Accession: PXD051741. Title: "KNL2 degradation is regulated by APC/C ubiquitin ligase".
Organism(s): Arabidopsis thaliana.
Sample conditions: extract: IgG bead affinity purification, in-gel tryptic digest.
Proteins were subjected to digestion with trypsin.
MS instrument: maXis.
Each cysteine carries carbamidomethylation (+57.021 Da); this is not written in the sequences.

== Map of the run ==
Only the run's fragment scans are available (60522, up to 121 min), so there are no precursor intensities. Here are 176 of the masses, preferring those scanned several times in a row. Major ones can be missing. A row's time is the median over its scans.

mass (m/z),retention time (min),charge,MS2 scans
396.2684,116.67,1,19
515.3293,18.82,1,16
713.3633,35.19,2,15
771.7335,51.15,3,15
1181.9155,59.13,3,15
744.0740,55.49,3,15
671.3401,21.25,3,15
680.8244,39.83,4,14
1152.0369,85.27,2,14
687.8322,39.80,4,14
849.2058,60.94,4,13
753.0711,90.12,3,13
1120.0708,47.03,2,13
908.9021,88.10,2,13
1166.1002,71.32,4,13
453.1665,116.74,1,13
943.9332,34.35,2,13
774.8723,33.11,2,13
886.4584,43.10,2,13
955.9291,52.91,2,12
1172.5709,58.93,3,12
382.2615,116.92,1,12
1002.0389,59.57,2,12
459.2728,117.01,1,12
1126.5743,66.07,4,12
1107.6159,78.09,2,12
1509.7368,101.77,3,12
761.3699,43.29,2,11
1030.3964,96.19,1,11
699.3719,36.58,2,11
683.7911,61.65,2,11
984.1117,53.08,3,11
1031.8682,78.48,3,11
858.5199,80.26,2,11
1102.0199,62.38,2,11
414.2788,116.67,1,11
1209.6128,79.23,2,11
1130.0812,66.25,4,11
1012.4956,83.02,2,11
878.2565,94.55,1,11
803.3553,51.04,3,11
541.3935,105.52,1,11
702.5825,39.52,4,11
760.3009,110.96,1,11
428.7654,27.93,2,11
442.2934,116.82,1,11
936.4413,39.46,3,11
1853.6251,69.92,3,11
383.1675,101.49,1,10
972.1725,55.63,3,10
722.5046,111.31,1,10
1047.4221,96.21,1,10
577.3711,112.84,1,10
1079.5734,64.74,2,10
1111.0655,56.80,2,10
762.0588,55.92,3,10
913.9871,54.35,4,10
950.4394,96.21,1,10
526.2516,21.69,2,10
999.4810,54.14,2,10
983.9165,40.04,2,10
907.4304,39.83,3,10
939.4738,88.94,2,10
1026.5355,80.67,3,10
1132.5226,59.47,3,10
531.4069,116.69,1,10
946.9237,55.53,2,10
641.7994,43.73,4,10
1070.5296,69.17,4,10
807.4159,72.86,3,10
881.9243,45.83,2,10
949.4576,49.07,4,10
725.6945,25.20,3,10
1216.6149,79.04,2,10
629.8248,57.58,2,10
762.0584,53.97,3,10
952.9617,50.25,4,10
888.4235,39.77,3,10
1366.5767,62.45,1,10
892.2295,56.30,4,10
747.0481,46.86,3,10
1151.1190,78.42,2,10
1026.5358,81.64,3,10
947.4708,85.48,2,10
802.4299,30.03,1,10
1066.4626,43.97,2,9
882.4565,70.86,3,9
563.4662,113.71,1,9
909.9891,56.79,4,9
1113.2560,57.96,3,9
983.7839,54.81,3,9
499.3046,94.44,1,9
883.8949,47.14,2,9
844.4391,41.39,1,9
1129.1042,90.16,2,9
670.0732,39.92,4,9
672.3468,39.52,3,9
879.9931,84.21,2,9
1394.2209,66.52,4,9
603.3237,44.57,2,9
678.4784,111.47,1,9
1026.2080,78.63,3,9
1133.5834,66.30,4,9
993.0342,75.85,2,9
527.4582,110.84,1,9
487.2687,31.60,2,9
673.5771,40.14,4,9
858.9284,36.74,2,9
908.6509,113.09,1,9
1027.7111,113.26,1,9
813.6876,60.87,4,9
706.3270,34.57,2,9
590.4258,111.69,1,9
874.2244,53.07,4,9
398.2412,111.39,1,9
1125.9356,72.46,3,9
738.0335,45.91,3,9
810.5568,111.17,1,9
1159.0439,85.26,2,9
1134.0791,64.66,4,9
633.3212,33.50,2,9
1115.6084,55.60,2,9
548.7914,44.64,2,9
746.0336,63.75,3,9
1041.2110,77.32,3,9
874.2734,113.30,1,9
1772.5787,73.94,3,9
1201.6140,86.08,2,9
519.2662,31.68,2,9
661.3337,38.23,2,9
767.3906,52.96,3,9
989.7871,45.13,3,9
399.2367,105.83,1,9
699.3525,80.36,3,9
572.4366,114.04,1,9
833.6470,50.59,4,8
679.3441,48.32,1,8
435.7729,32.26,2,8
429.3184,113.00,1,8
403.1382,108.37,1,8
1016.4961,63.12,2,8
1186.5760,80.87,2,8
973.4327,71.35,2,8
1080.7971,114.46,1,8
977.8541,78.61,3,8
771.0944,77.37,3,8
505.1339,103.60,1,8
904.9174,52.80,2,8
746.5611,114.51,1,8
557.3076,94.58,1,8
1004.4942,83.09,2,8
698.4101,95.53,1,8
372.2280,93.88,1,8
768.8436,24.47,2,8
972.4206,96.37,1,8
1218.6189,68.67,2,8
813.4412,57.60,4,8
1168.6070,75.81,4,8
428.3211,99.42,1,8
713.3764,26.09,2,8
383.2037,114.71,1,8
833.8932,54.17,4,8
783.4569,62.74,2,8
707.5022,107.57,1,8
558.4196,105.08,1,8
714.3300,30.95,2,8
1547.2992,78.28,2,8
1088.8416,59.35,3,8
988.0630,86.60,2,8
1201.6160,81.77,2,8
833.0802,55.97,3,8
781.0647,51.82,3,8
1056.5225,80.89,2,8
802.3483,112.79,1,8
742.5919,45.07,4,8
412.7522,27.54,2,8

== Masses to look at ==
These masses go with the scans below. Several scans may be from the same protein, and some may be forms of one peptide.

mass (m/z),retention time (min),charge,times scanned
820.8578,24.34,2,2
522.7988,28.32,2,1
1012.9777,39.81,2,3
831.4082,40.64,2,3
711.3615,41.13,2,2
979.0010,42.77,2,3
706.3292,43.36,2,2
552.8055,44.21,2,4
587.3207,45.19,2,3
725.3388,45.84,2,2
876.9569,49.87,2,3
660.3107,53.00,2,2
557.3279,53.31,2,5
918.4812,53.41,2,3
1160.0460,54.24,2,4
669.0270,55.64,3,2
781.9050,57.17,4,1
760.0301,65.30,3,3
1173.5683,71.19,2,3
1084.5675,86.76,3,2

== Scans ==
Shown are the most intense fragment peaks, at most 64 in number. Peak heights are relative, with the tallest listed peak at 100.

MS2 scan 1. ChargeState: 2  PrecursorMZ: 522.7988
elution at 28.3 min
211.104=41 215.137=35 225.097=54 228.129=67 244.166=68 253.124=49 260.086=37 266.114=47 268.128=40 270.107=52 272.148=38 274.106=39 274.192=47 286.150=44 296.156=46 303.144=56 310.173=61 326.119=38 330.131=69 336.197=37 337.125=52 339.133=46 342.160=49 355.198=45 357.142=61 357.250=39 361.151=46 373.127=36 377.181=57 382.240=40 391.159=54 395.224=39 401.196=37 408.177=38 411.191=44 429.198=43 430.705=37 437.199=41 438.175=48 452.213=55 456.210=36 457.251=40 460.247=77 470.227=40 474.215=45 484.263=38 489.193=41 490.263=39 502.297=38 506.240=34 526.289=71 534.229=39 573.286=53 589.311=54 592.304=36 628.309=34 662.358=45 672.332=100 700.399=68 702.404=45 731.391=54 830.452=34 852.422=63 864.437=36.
Peptide matches:
  TIVSEGTLPK [90%]
Protein: DNA ligase 1 (LIG1, Q42572)
Annotated peaks:
215.137: b2
244.166: y2
357.250: y3
731.391: y7
830.452: y8

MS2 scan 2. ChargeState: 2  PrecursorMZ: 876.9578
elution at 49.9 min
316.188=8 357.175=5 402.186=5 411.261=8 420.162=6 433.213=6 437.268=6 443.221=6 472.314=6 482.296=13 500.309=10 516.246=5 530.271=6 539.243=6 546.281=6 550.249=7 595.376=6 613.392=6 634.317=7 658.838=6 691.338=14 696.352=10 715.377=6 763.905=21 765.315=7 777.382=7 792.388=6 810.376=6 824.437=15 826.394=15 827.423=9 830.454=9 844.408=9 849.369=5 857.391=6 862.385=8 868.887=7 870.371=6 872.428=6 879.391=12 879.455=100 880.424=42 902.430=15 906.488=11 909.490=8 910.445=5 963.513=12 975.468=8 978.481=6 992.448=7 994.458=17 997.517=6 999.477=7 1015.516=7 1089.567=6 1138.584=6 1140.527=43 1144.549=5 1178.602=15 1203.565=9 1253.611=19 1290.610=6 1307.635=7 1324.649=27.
Peptide matches:
  TLTLALFNSTGNNATSK [90%]
Protein: Protein ROOT HAIR DEFECTIVE 3 (RHD3, P93042)
Annotated peaks:
316.188: b3
411.261: b4-H2O
472.314: a5
482.296: b5-H2O
500.309: b5
595.376: b6-H2O
613.392: b6
634.317: y6
691.338: y7
792.388: y8
862.385: y9-NH3
1140.527: y11
1253.611: y12
1307.635: y13-NH3
1324.649: y13

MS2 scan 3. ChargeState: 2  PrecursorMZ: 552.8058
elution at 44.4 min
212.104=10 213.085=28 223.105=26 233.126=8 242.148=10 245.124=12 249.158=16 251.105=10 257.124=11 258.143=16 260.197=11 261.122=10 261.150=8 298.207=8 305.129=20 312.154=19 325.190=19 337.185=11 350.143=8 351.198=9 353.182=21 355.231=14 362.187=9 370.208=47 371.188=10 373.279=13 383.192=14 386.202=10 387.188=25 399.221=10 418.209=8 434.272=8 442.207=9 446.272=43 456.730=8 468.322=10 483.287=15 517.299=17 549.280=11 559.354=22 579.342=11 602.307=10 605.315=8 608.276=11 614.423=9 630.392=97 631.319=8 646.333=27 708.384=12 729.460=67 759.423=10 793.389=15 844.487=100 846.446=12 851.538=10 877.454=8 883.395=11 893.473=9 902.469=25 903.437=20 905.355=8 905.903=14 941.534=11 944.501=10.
Peptide matches:
  YPDVALALSR [99%]
Protein: DNA ligase 1 (LIG1, Q42572)
Annotated peaks:
233.126: a2
245.124: y2-NH3
261.122: b2
312.154: PDV internal
355.231: VALA internal
383.192: PDVA internal
399.221: DVAL internal
446.272: y4
559.354: y5
630.392: y6
729.460: y7
844.487: y8
941.534: y9

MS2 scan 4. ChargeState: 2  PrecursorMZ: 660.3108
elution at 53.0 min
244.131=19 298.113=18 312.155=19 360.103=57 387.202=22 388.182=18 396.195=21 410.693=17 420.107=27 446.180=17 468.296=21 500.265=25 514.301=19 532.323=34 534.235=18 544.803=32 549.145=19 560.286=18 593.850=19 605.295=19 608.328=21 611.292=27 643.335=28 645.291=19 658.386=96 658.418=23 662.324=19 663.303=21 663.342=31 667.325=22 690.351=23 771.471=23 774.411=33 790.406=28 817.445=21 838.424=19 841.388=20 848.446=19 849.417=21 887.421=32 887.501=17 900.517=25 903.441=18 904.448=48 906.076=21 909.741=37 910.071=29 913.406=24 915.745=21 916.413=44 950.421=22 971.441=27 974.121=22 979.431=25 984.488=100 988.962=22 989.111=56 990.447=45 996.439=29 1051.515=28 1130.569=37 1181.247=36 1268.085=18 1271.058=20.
Peptide matches:
  (ac)-M(ox)DDELLELQR [90%]
Protein: E3 UFM1-protein ligase 1 homolog (At3g46220, Q9LX73)
Annotated peaks:
420.107: b3
549.145: b4
658.386: y5
771.471: y6
900.517: y7
1130.569: y9

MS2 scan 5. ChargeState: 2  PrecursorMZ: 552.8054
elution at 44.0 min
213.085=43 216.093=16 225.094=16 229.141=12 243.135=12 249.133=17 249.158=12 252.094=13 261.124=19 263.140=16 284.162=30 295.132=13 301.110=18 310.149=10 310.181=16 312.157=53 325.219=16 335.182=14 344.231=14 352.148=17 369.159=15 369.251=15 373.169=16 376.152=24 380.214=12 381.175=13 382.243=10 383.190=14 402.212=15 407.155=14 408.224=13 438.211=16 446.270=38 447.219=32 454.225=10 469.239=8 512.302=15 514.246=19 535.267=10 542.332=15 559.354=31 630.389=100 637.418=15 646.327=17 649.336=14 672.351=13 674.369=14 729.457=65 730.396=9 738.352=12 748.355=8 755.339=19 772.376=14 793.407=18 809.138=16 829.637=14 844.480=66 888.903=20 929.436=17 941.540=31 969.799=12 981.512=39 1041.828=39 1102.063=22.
Same precursor as scan 3 and at about the same time. The peaks in common include scan 3's b2, y4, y5, y6, y7, y8 and y9.
Peptide matches:
  YPDVALALSR [99%]
Protein: DNA ligase 1 (LIG1, Q42572)
Annotated peaks:
261.124: b2
312.157: PDV internal
369.251: ALAL internal
376.152: b3
383.190: PDVA internal
446.270: y4
542.332: y5-NH3
559.354: y5
630.389: y6
729.457: y7
844.480: y8
941.540: y9

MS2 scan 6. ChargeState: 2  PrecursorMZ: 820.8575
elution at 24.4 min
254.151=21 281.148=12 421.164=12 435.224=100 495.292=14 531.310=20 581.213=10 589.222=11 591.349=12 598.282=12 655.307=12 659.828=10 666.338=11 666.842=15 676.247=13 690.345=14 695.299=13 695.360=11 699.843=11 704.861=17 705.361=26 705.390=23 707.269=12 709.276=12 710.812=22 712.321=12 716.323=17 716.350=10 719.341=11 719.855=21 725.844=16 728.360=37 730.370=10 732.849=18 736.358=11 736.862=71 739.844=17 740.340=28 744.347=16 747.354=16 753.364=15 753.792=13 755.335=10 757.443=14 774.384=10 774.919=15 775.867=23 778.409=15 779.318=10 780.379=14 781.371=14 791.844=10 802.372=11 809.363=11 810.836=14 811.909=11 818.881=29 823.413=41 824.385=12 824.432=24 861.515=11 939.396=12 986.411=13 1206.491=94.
Peptide matches: none found

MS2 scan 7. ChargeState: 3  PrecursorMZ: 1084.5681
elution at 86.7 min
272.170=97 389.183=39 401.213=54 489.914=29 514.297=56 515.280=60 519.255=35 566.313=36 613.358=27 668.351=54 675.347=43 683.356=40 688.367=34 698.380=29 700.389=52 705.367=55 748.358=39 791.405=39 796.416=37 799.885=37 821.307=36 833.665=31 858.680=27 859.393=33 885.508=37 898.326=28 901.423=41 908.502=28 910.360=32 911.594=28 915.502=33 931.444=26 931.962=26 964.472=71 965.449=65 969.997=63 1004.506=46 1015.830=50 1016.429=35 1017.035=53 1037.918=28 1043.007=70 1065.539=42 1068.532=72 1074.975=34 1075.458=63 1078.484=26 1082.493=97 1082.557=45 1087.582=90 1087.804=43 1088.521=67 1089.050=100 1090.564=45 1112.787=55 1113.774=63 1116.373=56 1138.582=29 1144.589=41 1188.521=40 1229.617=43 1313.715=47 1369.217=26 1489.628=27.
Peptide matches:
  LQECSQIAVAELAGQLQVGSELVQSVLEPR [60%]
Protein: E3 UFM1-protein ligase 1 homolog (At3g46220, Q9LX73), if the peptide is right
Annotated peaks:
272.170: y2
401.213: y3
514.297: y4
613.358: y5
683.356: y6-NH3
698.380: y13-NH3²⁺
700.389: y6
859.393: b7
1313.715: y12

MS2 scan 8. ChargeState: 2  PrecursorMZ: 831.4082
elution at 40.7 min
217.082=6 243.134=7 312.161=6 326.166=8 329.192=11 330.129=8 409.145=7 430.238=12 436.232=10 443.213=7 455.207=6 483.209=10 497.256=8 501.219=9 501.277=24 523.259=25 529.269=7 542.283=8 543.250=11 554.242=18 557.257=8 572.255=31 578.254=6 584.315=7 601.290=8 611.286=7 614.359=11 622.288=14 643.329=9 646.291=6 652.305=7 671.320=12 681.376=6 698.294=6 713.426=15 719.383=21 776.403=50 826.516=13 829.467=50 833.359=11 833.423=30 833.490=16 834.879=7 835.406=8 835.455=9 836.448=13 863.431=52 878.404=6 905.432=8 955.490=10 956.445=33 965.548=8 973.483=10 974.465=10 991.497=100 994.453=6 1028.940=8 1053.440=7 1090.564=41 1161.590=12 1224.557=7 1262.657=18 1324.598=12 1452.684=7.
Peptide matches:
  ELEEAVQSGPVSGFGR [99%]
Protein: Protein ROOT HAIR DEFECTIVE 3 (RHD3, P93042)
Annotated peaks:
243.134: b2
330.129: EEA internal
436.232: y4
443.213: LEEA internal
483.209: b4-H2O
501.219: b4
523.259: y5
554.242: b5-H2O
572.255: b5
643.329: a6
671.320: b6
719.383: y7
776.403: y8
863.431: y9
973.483: y10-H2O
974.465: y10-NH3
991.497: y10
1090.564: y11
1161.590: y12

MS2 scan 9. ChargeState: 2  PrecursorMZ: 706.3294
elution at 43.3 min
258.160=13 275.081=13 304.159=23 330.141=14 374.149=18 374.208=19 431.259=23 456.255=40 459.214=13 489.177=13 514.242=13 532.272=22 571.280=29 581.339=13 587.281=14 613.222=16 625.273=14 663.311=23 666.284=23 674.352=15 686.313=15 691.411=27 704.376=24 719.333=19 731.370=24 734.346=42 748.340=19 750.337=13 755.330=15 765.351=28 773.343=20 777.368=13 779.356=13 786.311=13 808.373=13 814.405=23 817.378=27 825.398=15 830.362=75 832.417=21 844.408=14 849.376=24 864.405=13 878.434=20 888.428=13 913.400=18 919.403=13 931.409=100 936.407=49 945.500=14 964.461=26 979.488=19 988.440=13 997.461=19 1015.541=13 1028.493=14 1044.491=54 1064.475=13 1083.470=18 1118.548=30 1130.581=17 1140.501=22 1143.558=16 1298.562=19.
Peptide matches:
  IGTGFSDAMLDER [99%]
Protein: DNA ligase 1 (LIG1, Q42572)
Annotated peaks:
304.159: y2
532.272: y4
663.311: y5
734.346: y6
849.376: y7
936.407: y8
1083.470: y9
1140.501: y10
1298.562: y12

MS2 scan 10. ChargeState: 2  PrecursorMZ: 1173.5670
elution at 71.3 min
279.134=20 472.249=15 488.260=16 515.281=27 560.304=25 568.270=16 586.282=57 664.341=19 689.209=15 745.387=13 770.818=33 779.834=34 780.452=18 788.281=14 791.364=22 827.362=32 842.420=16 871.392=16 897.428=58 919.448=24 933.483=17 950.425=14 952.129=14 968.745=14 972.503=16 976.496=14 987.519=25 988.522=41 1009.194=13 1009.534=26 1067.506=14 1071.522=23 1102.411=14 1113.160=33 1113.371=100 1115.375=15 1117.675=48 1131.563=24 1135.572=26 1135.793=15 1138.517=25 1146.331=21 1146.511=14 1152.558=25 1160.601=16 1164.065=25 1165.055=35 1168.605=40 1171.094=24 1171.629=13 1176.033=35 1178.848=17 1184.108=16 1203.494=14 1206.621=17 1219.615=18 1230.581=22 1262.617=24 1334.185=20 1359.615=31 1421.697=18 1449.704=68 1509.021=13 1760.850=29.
Peptide matches:
  VGDSLNPDVWFEPTEVWEVK [90%]
Protein: DNA ligase 1 (LIG1, Q42572)
Annotated peaks:
568.270: b6-H2O
586.282: b6
897.428: b9
987.519: y8
1165.055: precursor-NH3²⁺
1230.581: b11
1359.615: b12
1449.704: y11
1760.850: y14

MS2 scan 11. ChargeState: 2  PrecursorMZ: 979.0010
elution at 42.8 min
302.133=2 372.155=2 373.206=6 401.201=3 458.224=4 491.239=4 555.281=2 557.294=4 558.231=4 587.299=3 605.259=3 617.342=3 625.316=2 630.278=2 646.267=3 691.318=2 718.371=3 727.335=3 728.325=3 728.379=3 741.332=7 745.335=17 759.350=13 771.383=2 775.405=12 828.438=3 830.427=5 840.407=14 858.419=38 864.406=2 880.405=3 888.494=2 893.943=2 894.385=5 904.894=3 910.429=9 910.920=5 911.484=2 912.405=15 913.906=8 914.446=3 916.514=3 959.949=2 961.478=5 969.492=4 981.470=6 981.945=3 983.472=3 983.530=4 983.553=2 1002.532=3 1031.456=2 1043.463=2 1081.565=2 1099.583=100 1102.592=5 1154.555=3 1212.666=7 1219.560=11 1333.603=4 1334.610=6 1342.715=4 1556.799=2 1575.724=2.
Peptide matches:
  VSDVSQEIPGGIGTGTGGGLR [90%]
Protein: RRM domain-containing protein (AXX17_At5g54830, A0A178UNF9)
Annotated peaks:
302.133: b3
373.206: a4
401.201: b4
458.224: SQEI internal
617.342: y7
745.335: b7
775.405: y9
828.438: y18²⁺
830.427: a8
840.407: b8-H2O
858.419: b8
888.494: y10
1002.532: y12
1081.565: y13-H2O
1099.583: y13
1212.666: y14
1556.799: y17

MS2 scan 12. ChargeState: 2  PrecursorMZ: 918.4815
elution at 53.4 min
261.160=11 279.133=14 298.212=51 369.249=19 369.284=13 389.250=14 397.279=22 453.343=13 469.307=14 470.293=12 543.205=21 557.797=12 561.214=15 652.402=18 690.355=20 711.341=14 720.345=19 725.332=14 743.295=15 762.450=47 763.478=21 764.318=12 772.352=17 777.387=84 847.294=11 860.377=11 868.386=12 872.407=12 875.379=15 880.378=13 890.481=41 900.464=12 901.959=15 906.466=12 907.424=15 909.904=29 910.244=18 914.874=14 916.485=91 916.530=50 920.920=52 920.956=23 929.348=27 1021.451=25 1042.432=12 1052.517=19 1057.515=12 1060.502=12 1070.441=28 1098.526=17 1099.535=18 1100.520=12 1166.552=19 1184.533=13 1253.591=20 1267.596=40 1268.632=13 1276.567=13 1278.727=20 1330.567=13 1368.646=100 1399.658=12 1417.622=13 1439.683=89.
Peptide matches:
  ALLVATTDCEPLYLTR [90%]
Protein: DNA ligase 1 (LIG1, Q42572)
Annotated peaks:
298.212: b3
369.284: a4
389.250: y3
397.279: b4
652.402: b7-H2O
711.341: y12-H2O²⁺
720.345: y12²⁺
762.450: y6
1166.552: y9
1267.596: y10
1368.646: y11
1439.683: y12

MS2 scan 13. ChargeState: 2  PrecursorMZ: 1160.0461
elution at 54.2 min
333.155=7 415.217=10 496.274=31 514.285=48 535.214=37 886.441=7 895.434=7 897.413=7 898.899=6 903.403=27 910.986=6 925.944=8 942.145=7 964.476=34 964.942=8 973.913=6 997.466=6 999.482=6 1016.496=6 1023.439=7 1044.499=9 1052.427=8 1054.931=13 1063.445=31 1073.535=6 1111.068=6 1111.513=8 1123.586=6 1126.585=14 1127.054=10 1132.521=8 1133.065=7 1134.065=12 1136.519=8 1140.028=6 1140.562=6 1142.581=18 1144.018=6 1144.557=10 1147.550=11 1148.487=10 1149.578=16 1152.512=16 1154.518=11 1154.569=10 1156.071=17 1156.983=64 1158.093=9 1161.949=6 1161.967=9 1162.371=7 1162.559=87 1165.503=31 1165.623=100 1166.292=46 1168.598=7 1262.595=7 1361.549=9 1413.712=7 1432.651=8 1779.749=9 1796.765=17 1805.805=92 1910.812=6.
Peptide matches:
  IVDSVPEFEDDGTENPDSILK [90%]
Protein: E3 UFM1-protein ligase 1 homolog (At3g46220, Q9LX73)
Annotated peaks:
415.217: b4
496.274: b5-H2O
514.285: b5
903.403: y16²⁺
999.482: y9-NH3
1016.496: b9
1073.535: y10
1432.651: y13
1805.805: y16

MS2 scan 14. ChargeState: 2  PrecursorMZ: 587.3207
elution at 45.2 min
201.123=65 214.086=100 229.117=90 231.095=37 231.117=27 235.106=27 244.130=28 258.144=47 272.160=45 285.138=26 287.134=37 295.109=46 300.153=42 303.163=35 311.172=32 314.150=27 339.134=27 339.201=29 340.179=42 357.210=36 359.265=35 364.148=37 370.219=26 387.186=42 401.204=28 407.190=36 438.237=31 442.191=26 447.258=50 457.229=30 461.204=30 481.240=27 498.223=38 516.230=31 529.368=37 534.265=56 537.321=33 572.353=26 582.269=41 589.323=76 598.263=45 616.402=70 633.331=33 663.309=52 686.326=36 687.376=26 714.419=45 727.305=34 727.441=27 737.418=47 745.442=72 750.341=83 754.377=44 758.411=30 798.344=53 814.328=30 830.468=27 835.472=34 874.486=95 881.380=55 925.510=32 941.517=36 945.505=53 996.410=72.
Peptide matches:
  DLAEESGLVLK [99%]
Protein: E3 UFM1-protein ligase 1 homolog (At3g46220, Q9LX73)
Annotated peaks:
201.123: a2
229.117: b2
258.144: SGL internal
272.160: a3
300.153: b3
357.210: SGLV internal
359.265: y3
387.186: ESGL internal
529.368: y5
616.402: y6
727.441: y7-H2O
745.442: y7
874.486: y8

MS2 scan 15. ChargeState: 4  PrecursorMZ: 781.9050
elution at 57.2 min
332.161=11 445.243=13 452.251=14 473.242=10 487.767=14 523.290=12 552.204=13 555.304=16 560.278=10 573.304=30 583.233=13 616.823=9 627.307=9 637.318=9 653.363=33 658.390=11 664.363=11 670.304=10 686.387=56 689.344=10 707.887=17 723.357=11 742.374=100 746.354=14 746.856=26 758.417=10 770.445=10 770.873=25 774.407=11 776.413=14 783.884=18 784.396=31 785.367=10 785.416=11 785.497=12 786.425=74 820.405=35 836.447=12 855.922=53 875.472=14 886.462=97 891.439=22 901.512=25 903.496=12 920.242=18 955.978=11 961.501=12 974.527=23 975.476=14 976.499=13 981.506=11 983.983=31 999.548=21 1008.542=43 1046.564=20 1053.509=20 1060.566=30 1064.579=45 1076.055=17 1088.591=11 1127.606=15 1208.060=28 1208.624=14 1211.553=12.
Peptide matches:
  LGFSGQTVLAALGQAAVYNEEHSKPPPNTK [90%]
Protein: DNA ligase 1 (LIG1, Q42572)
Annotated peaks:
637.318: y17³⁺
653.363: y6
689.344: y12²⁺
770.873: y13²⁺
820.405: y14²⁺
855.922: y15²⁺
886.462: b9-NH3
891.439: y16²⁺
903.496: b9
974.527: b10
975.476: y18-NH3²⁺
983.983: y18²⁺
1076.055: y20²⁺
1208.624: y23-H2O²⁺

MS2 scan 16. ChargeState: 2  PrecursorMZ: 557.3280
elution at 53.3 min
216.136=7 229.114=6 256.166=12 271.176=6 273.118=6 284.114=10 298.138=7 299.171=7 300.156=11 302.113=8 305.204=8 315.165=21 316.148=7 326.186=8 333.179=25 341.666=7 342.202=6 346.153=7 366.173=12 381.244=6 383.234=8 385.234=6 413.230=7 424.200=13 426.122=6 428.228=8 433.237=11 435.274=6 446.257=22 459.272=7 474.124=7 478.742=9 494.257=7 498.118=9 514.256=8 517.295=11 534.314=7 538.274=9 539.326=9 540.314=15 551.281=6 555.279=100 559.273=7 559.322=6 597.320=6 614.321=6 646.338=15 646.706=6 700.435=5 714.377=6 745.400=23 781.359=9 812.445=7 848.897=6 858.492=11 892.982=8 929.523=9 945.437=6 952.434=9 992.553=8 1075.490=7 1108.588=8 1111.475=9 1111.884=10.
Peptide matches:
  ALALVEALEGK [99%]
Protein: E3 UFM1-protein ligase 1 homolog (At3g46220, Q9LX73)
Annotated peaks:
256.166: b3
300.156: VEA internal
315.165: y3-H2O
316.148: y3-NH3
333.179: y3
342.202: LVE internal
446.257: y4
517.295: y5
646.338: y6
745.400: y7
858.492: y8
929.523: y9

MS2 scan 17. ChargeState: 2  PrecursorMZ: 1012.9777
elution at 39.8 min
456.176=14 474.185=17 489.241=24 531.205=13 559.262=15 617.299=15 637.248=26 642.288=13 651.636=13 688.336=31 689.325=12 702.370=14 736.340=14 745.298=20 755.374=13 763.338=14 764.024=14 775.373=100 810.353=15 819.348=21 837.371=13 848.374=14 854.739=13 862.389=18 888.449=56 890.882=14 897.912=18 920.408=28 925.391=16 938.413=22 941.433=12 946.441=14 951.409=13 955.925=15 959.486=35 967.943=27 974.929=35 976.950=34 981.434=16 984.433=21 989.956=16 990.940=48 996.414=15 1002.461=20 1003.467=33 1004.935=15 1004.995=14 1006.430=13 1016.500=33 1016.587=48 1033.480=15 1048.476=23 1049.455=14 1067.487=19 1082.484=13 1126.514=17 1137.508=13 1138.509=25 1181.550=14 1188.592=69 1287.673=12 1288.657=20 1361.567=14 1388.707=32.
Peptide matches:
  NETEYTVTQAISAQEANR [99%]
Protein: Protein ROOT HAIR DEFECTIVE 3 (RHD3, P93042)
Annotated peaks:
456.176: b4-H2O
474.185: b4
489.241: y4
617.299: y5
637.248: b5
688.336: y6
775.373: y7
819.348: b7-H2O
837.371: b7
888.449: y8
920.408: b8-H2O
938.413: b8
959.486: y9
1048.476: b9-H2O
1049.455: b9-NH3
1137.508: b10
1188.592: y11
1287.673: y12
1388.707: y13

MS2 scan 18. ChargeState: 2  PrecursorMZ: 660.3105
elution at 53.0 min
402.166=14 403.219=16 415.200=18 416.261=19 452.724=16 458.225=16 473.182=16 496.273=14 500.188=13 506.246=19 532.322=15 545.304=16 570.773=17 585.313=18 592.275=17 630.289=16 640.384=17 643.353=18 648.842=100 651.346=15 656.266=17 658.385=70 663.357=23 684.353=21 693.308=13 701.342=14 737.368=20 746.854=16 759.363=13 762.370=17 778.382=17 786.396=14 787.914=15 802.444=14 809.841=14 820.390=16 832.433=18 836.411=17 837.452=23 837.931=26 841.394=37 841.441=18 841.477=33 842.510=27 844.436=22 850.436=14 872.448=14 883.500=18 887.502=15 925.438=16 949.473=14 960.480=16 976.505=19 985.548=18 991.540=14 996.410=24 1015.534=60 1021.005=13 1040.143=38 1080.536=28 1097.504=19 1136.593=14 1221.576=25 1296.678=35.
Peptide matches:
  (ac)-M(ox)DDELLELQR [90%]
Protein: E3 UFM1-protein ligase 1 homolog (At3g46220, Q9LX73)
Annotated peaks:
416.261: y3
545.304: y4
640.384: y5-H2O
658.385: y5
883.500: y7-NH3
1015.534: y8

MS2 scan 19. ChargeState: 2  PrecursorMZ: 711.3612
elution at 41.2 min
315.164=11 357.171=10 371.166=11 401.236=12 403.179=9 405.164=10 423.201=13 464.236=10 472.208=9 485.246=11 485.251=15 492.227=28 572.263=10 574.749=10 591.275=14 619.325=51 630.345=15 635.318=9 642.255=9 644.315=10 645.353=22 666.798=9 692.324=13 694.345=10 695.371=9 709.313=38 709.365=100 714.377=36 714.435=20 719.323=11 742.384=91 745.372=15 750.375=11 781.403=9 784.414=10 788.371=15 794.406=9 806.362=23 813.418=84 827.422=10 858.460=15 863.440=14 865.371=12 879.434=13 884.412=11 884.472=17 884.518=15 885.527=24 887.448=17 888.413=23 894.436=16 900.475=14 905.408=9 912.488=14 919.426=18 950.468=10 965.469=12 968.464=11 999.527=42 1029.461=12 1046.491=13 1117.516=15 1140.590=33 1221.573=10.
Peptide matches:
  FFQSVAPGGLAGDR [90%]
Protein: Protein ROOT HAIR DEFECTIVE 3 (RHD3, P93042)
Annotated peaks:
315.164: QSV internal
423.201: b3
492.227: b4-H2O
742.384: y8
813.418: y9
912.488: y10
999.527: y11

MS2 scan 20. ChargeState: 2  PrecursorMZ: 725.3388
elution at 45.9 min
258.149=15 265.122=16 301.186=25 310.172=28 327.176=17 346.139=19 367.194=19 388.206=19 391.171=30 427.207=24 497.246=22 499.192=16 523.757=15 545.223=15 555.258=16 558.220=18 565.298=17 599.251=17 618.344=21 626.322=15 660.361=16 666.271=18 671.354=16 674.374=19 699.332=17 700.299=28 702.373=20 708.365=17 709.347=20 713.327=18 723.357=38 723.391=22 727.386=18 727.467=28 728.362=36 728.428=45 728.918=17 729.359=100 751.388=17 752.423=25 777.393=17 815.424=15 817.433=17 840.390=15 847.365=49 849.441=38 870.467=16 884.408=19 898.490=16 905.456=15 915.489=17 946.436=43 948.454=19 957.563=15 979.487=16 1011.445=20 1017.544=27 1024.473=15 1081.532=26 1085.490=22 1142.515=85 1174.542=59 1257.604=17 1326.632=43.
Peptide matches:
  FQDIVFTCEYK [99%]
Protein: DNA ligase 1 (LIG1, Q42572)
Annotated peaks:
310.172: y2
599.251: y4
700.299: y5
847.365: y6
946.436: y7
1011.445: b8
1174.542: y9

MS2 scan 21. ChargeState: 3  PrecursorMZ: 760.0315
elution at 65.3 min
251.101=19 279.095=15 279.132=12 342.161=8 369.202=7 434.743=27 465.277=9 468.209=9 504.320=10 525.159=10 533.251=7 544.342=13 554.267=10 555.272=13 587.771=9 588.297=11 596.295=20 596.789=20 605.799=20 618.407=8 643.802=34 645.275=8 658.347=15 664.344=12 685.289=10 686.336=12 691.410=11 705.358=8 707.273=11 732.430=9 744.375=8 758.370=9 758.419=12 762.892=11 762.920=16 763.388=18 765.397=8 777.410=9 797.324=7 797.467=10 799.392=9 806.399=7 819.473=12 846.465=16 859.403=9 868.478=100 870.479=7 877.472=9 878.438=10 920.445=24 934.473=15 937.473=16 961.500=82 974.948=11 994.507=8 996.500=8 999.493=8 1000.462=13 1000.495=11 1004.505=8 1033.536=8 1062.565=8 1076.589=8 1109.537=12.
Peptide matches:
  DYMDSIGDSVDLVPIAAFHGR [90%]
Protein: DNA ligase 1 (LIG1, Q42572)
Annotated peaks:
251.101: a2
279.095: b2
369.202: y3
434.743: y8²⁺
525.159: b4
658.347: y6
707.273: b6-H2O
777.410: y15²⁺
868.478: y8
877.472: y17²⁺
1000.495: y19²⁺

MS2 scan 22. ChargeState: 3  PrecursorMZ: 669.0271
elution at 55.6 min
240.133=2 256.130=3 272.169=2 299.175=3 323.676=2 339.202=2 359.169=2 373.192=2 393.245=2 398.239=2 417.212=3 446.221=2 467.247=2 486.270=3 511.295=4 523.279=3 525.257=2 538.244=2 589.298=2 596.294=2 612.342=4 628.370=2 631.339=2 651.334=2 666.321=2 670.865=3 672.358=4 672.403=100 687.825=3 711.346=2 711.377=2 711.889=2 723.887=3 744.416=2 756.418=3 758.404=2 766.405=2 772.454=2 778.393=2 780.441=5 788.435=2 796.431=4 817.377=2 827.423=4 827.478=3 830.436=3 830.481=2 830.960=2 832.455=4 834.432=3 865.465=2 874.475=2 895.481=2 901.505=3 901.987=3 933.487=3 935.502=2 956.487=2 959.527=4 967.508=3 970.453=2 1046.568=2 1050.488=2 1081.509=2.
Peptide matches:
  TTAATIADTLLHGLDIHNK [90%]
Protein: E3 UFM1-protein ligase 1 homolog (At3g46220, Q9LX73)
Annotated peaks:
256.130: b3-H2O
446.221: b5
467.247: y8²⁺
511.295: y4
612.342: b7-H2O
723.887: y13²⁺
780.441: y14²⁺
796.431: y7
830.960: y15²⁺
901.987: y17²⁺
933.487: y8
1046.568: y9

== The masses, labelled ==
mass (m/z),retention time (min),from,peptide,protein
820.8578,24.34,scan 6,unknown,-
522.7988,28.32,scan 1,TIVSEGTLPK,LIG1
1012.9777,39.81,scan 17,NETEYTVTQAISAQEANR,RHD3
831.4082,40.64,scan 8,ELEEAVQSGPVSGFGR,RHD3
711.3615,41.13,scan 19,FFQSVAPGGLAGDR,RHD3
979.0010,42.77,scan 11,VSDVSQEIPGGIGTGTGGGLR,RRM domain-containing protein (A0A178UNF9)
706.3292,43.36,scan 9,IGTGFSDAMLDER,LIG1
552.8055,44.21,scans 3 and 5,YPDVALALSR,LIG1
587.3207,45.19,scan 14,DLAEESGLVLK,At3g46220
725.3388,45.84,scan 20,FQDIVFTCEYK,LIG1
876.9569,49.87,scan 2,TLTLALFNSTGNNATSK,RHD3
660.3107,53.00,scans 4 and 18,(ac)-M(ox)DDELLELQR,At3g46220
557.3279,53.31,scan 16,ALALVEALEGK,At3g46220
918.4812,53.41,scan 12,ALLVATTDCEPLYLTR,LIG1
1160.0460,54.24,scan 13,IVDSVPEFEDDGTENPDSILK,At3g46220
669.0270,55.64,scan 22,TTAATIADTLLHGLDIHNK,At3g46220
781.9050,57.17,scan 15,LGFSGQTVLAALGQAAVYNEEHSKPPPNTK,LIG1
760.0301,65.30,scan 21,DYMDSIGDSVDLVPIAAFHGR,LIG1
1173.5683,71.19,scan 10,VGDSLNPDVWFEPTEVWEVK,LIG1
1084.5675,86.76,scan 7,LQECSQIAVAELAGQLQVGSELVQSVLEPR (uncertain),"At3g46220, if the peptide is right"

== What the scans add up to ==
- Scans 1, 3, 5, 9, 10, 12, 15, 20 and 21: 8 peptides of DNA ligase 1 (LIG1, Q42572). These scans cover residues 97-106, 317-332, 340-369, 434-444, 474-483, 624-644, 672-684 and 702-721 of its 790 residues.
- Scans 2, 8, 17 and 19: 4 peptides of Protein ROOT HAIR DEFECTIVE 3 (RHD3, P93042). These scans cover residues 236-249, 308-323, 601-617 and 654-671 of its 802 residues.
- Scans 4, 13, 14, 16, 18 and 22: 5 peptides of E3 UFM1-protein ligase 1 homolog (At3g46220, Q9LX73). These scans cover residues 1-10, 493-513, 587-605, 643-653 and 664-674 of its 804 residues. Scan 7 may belong here too.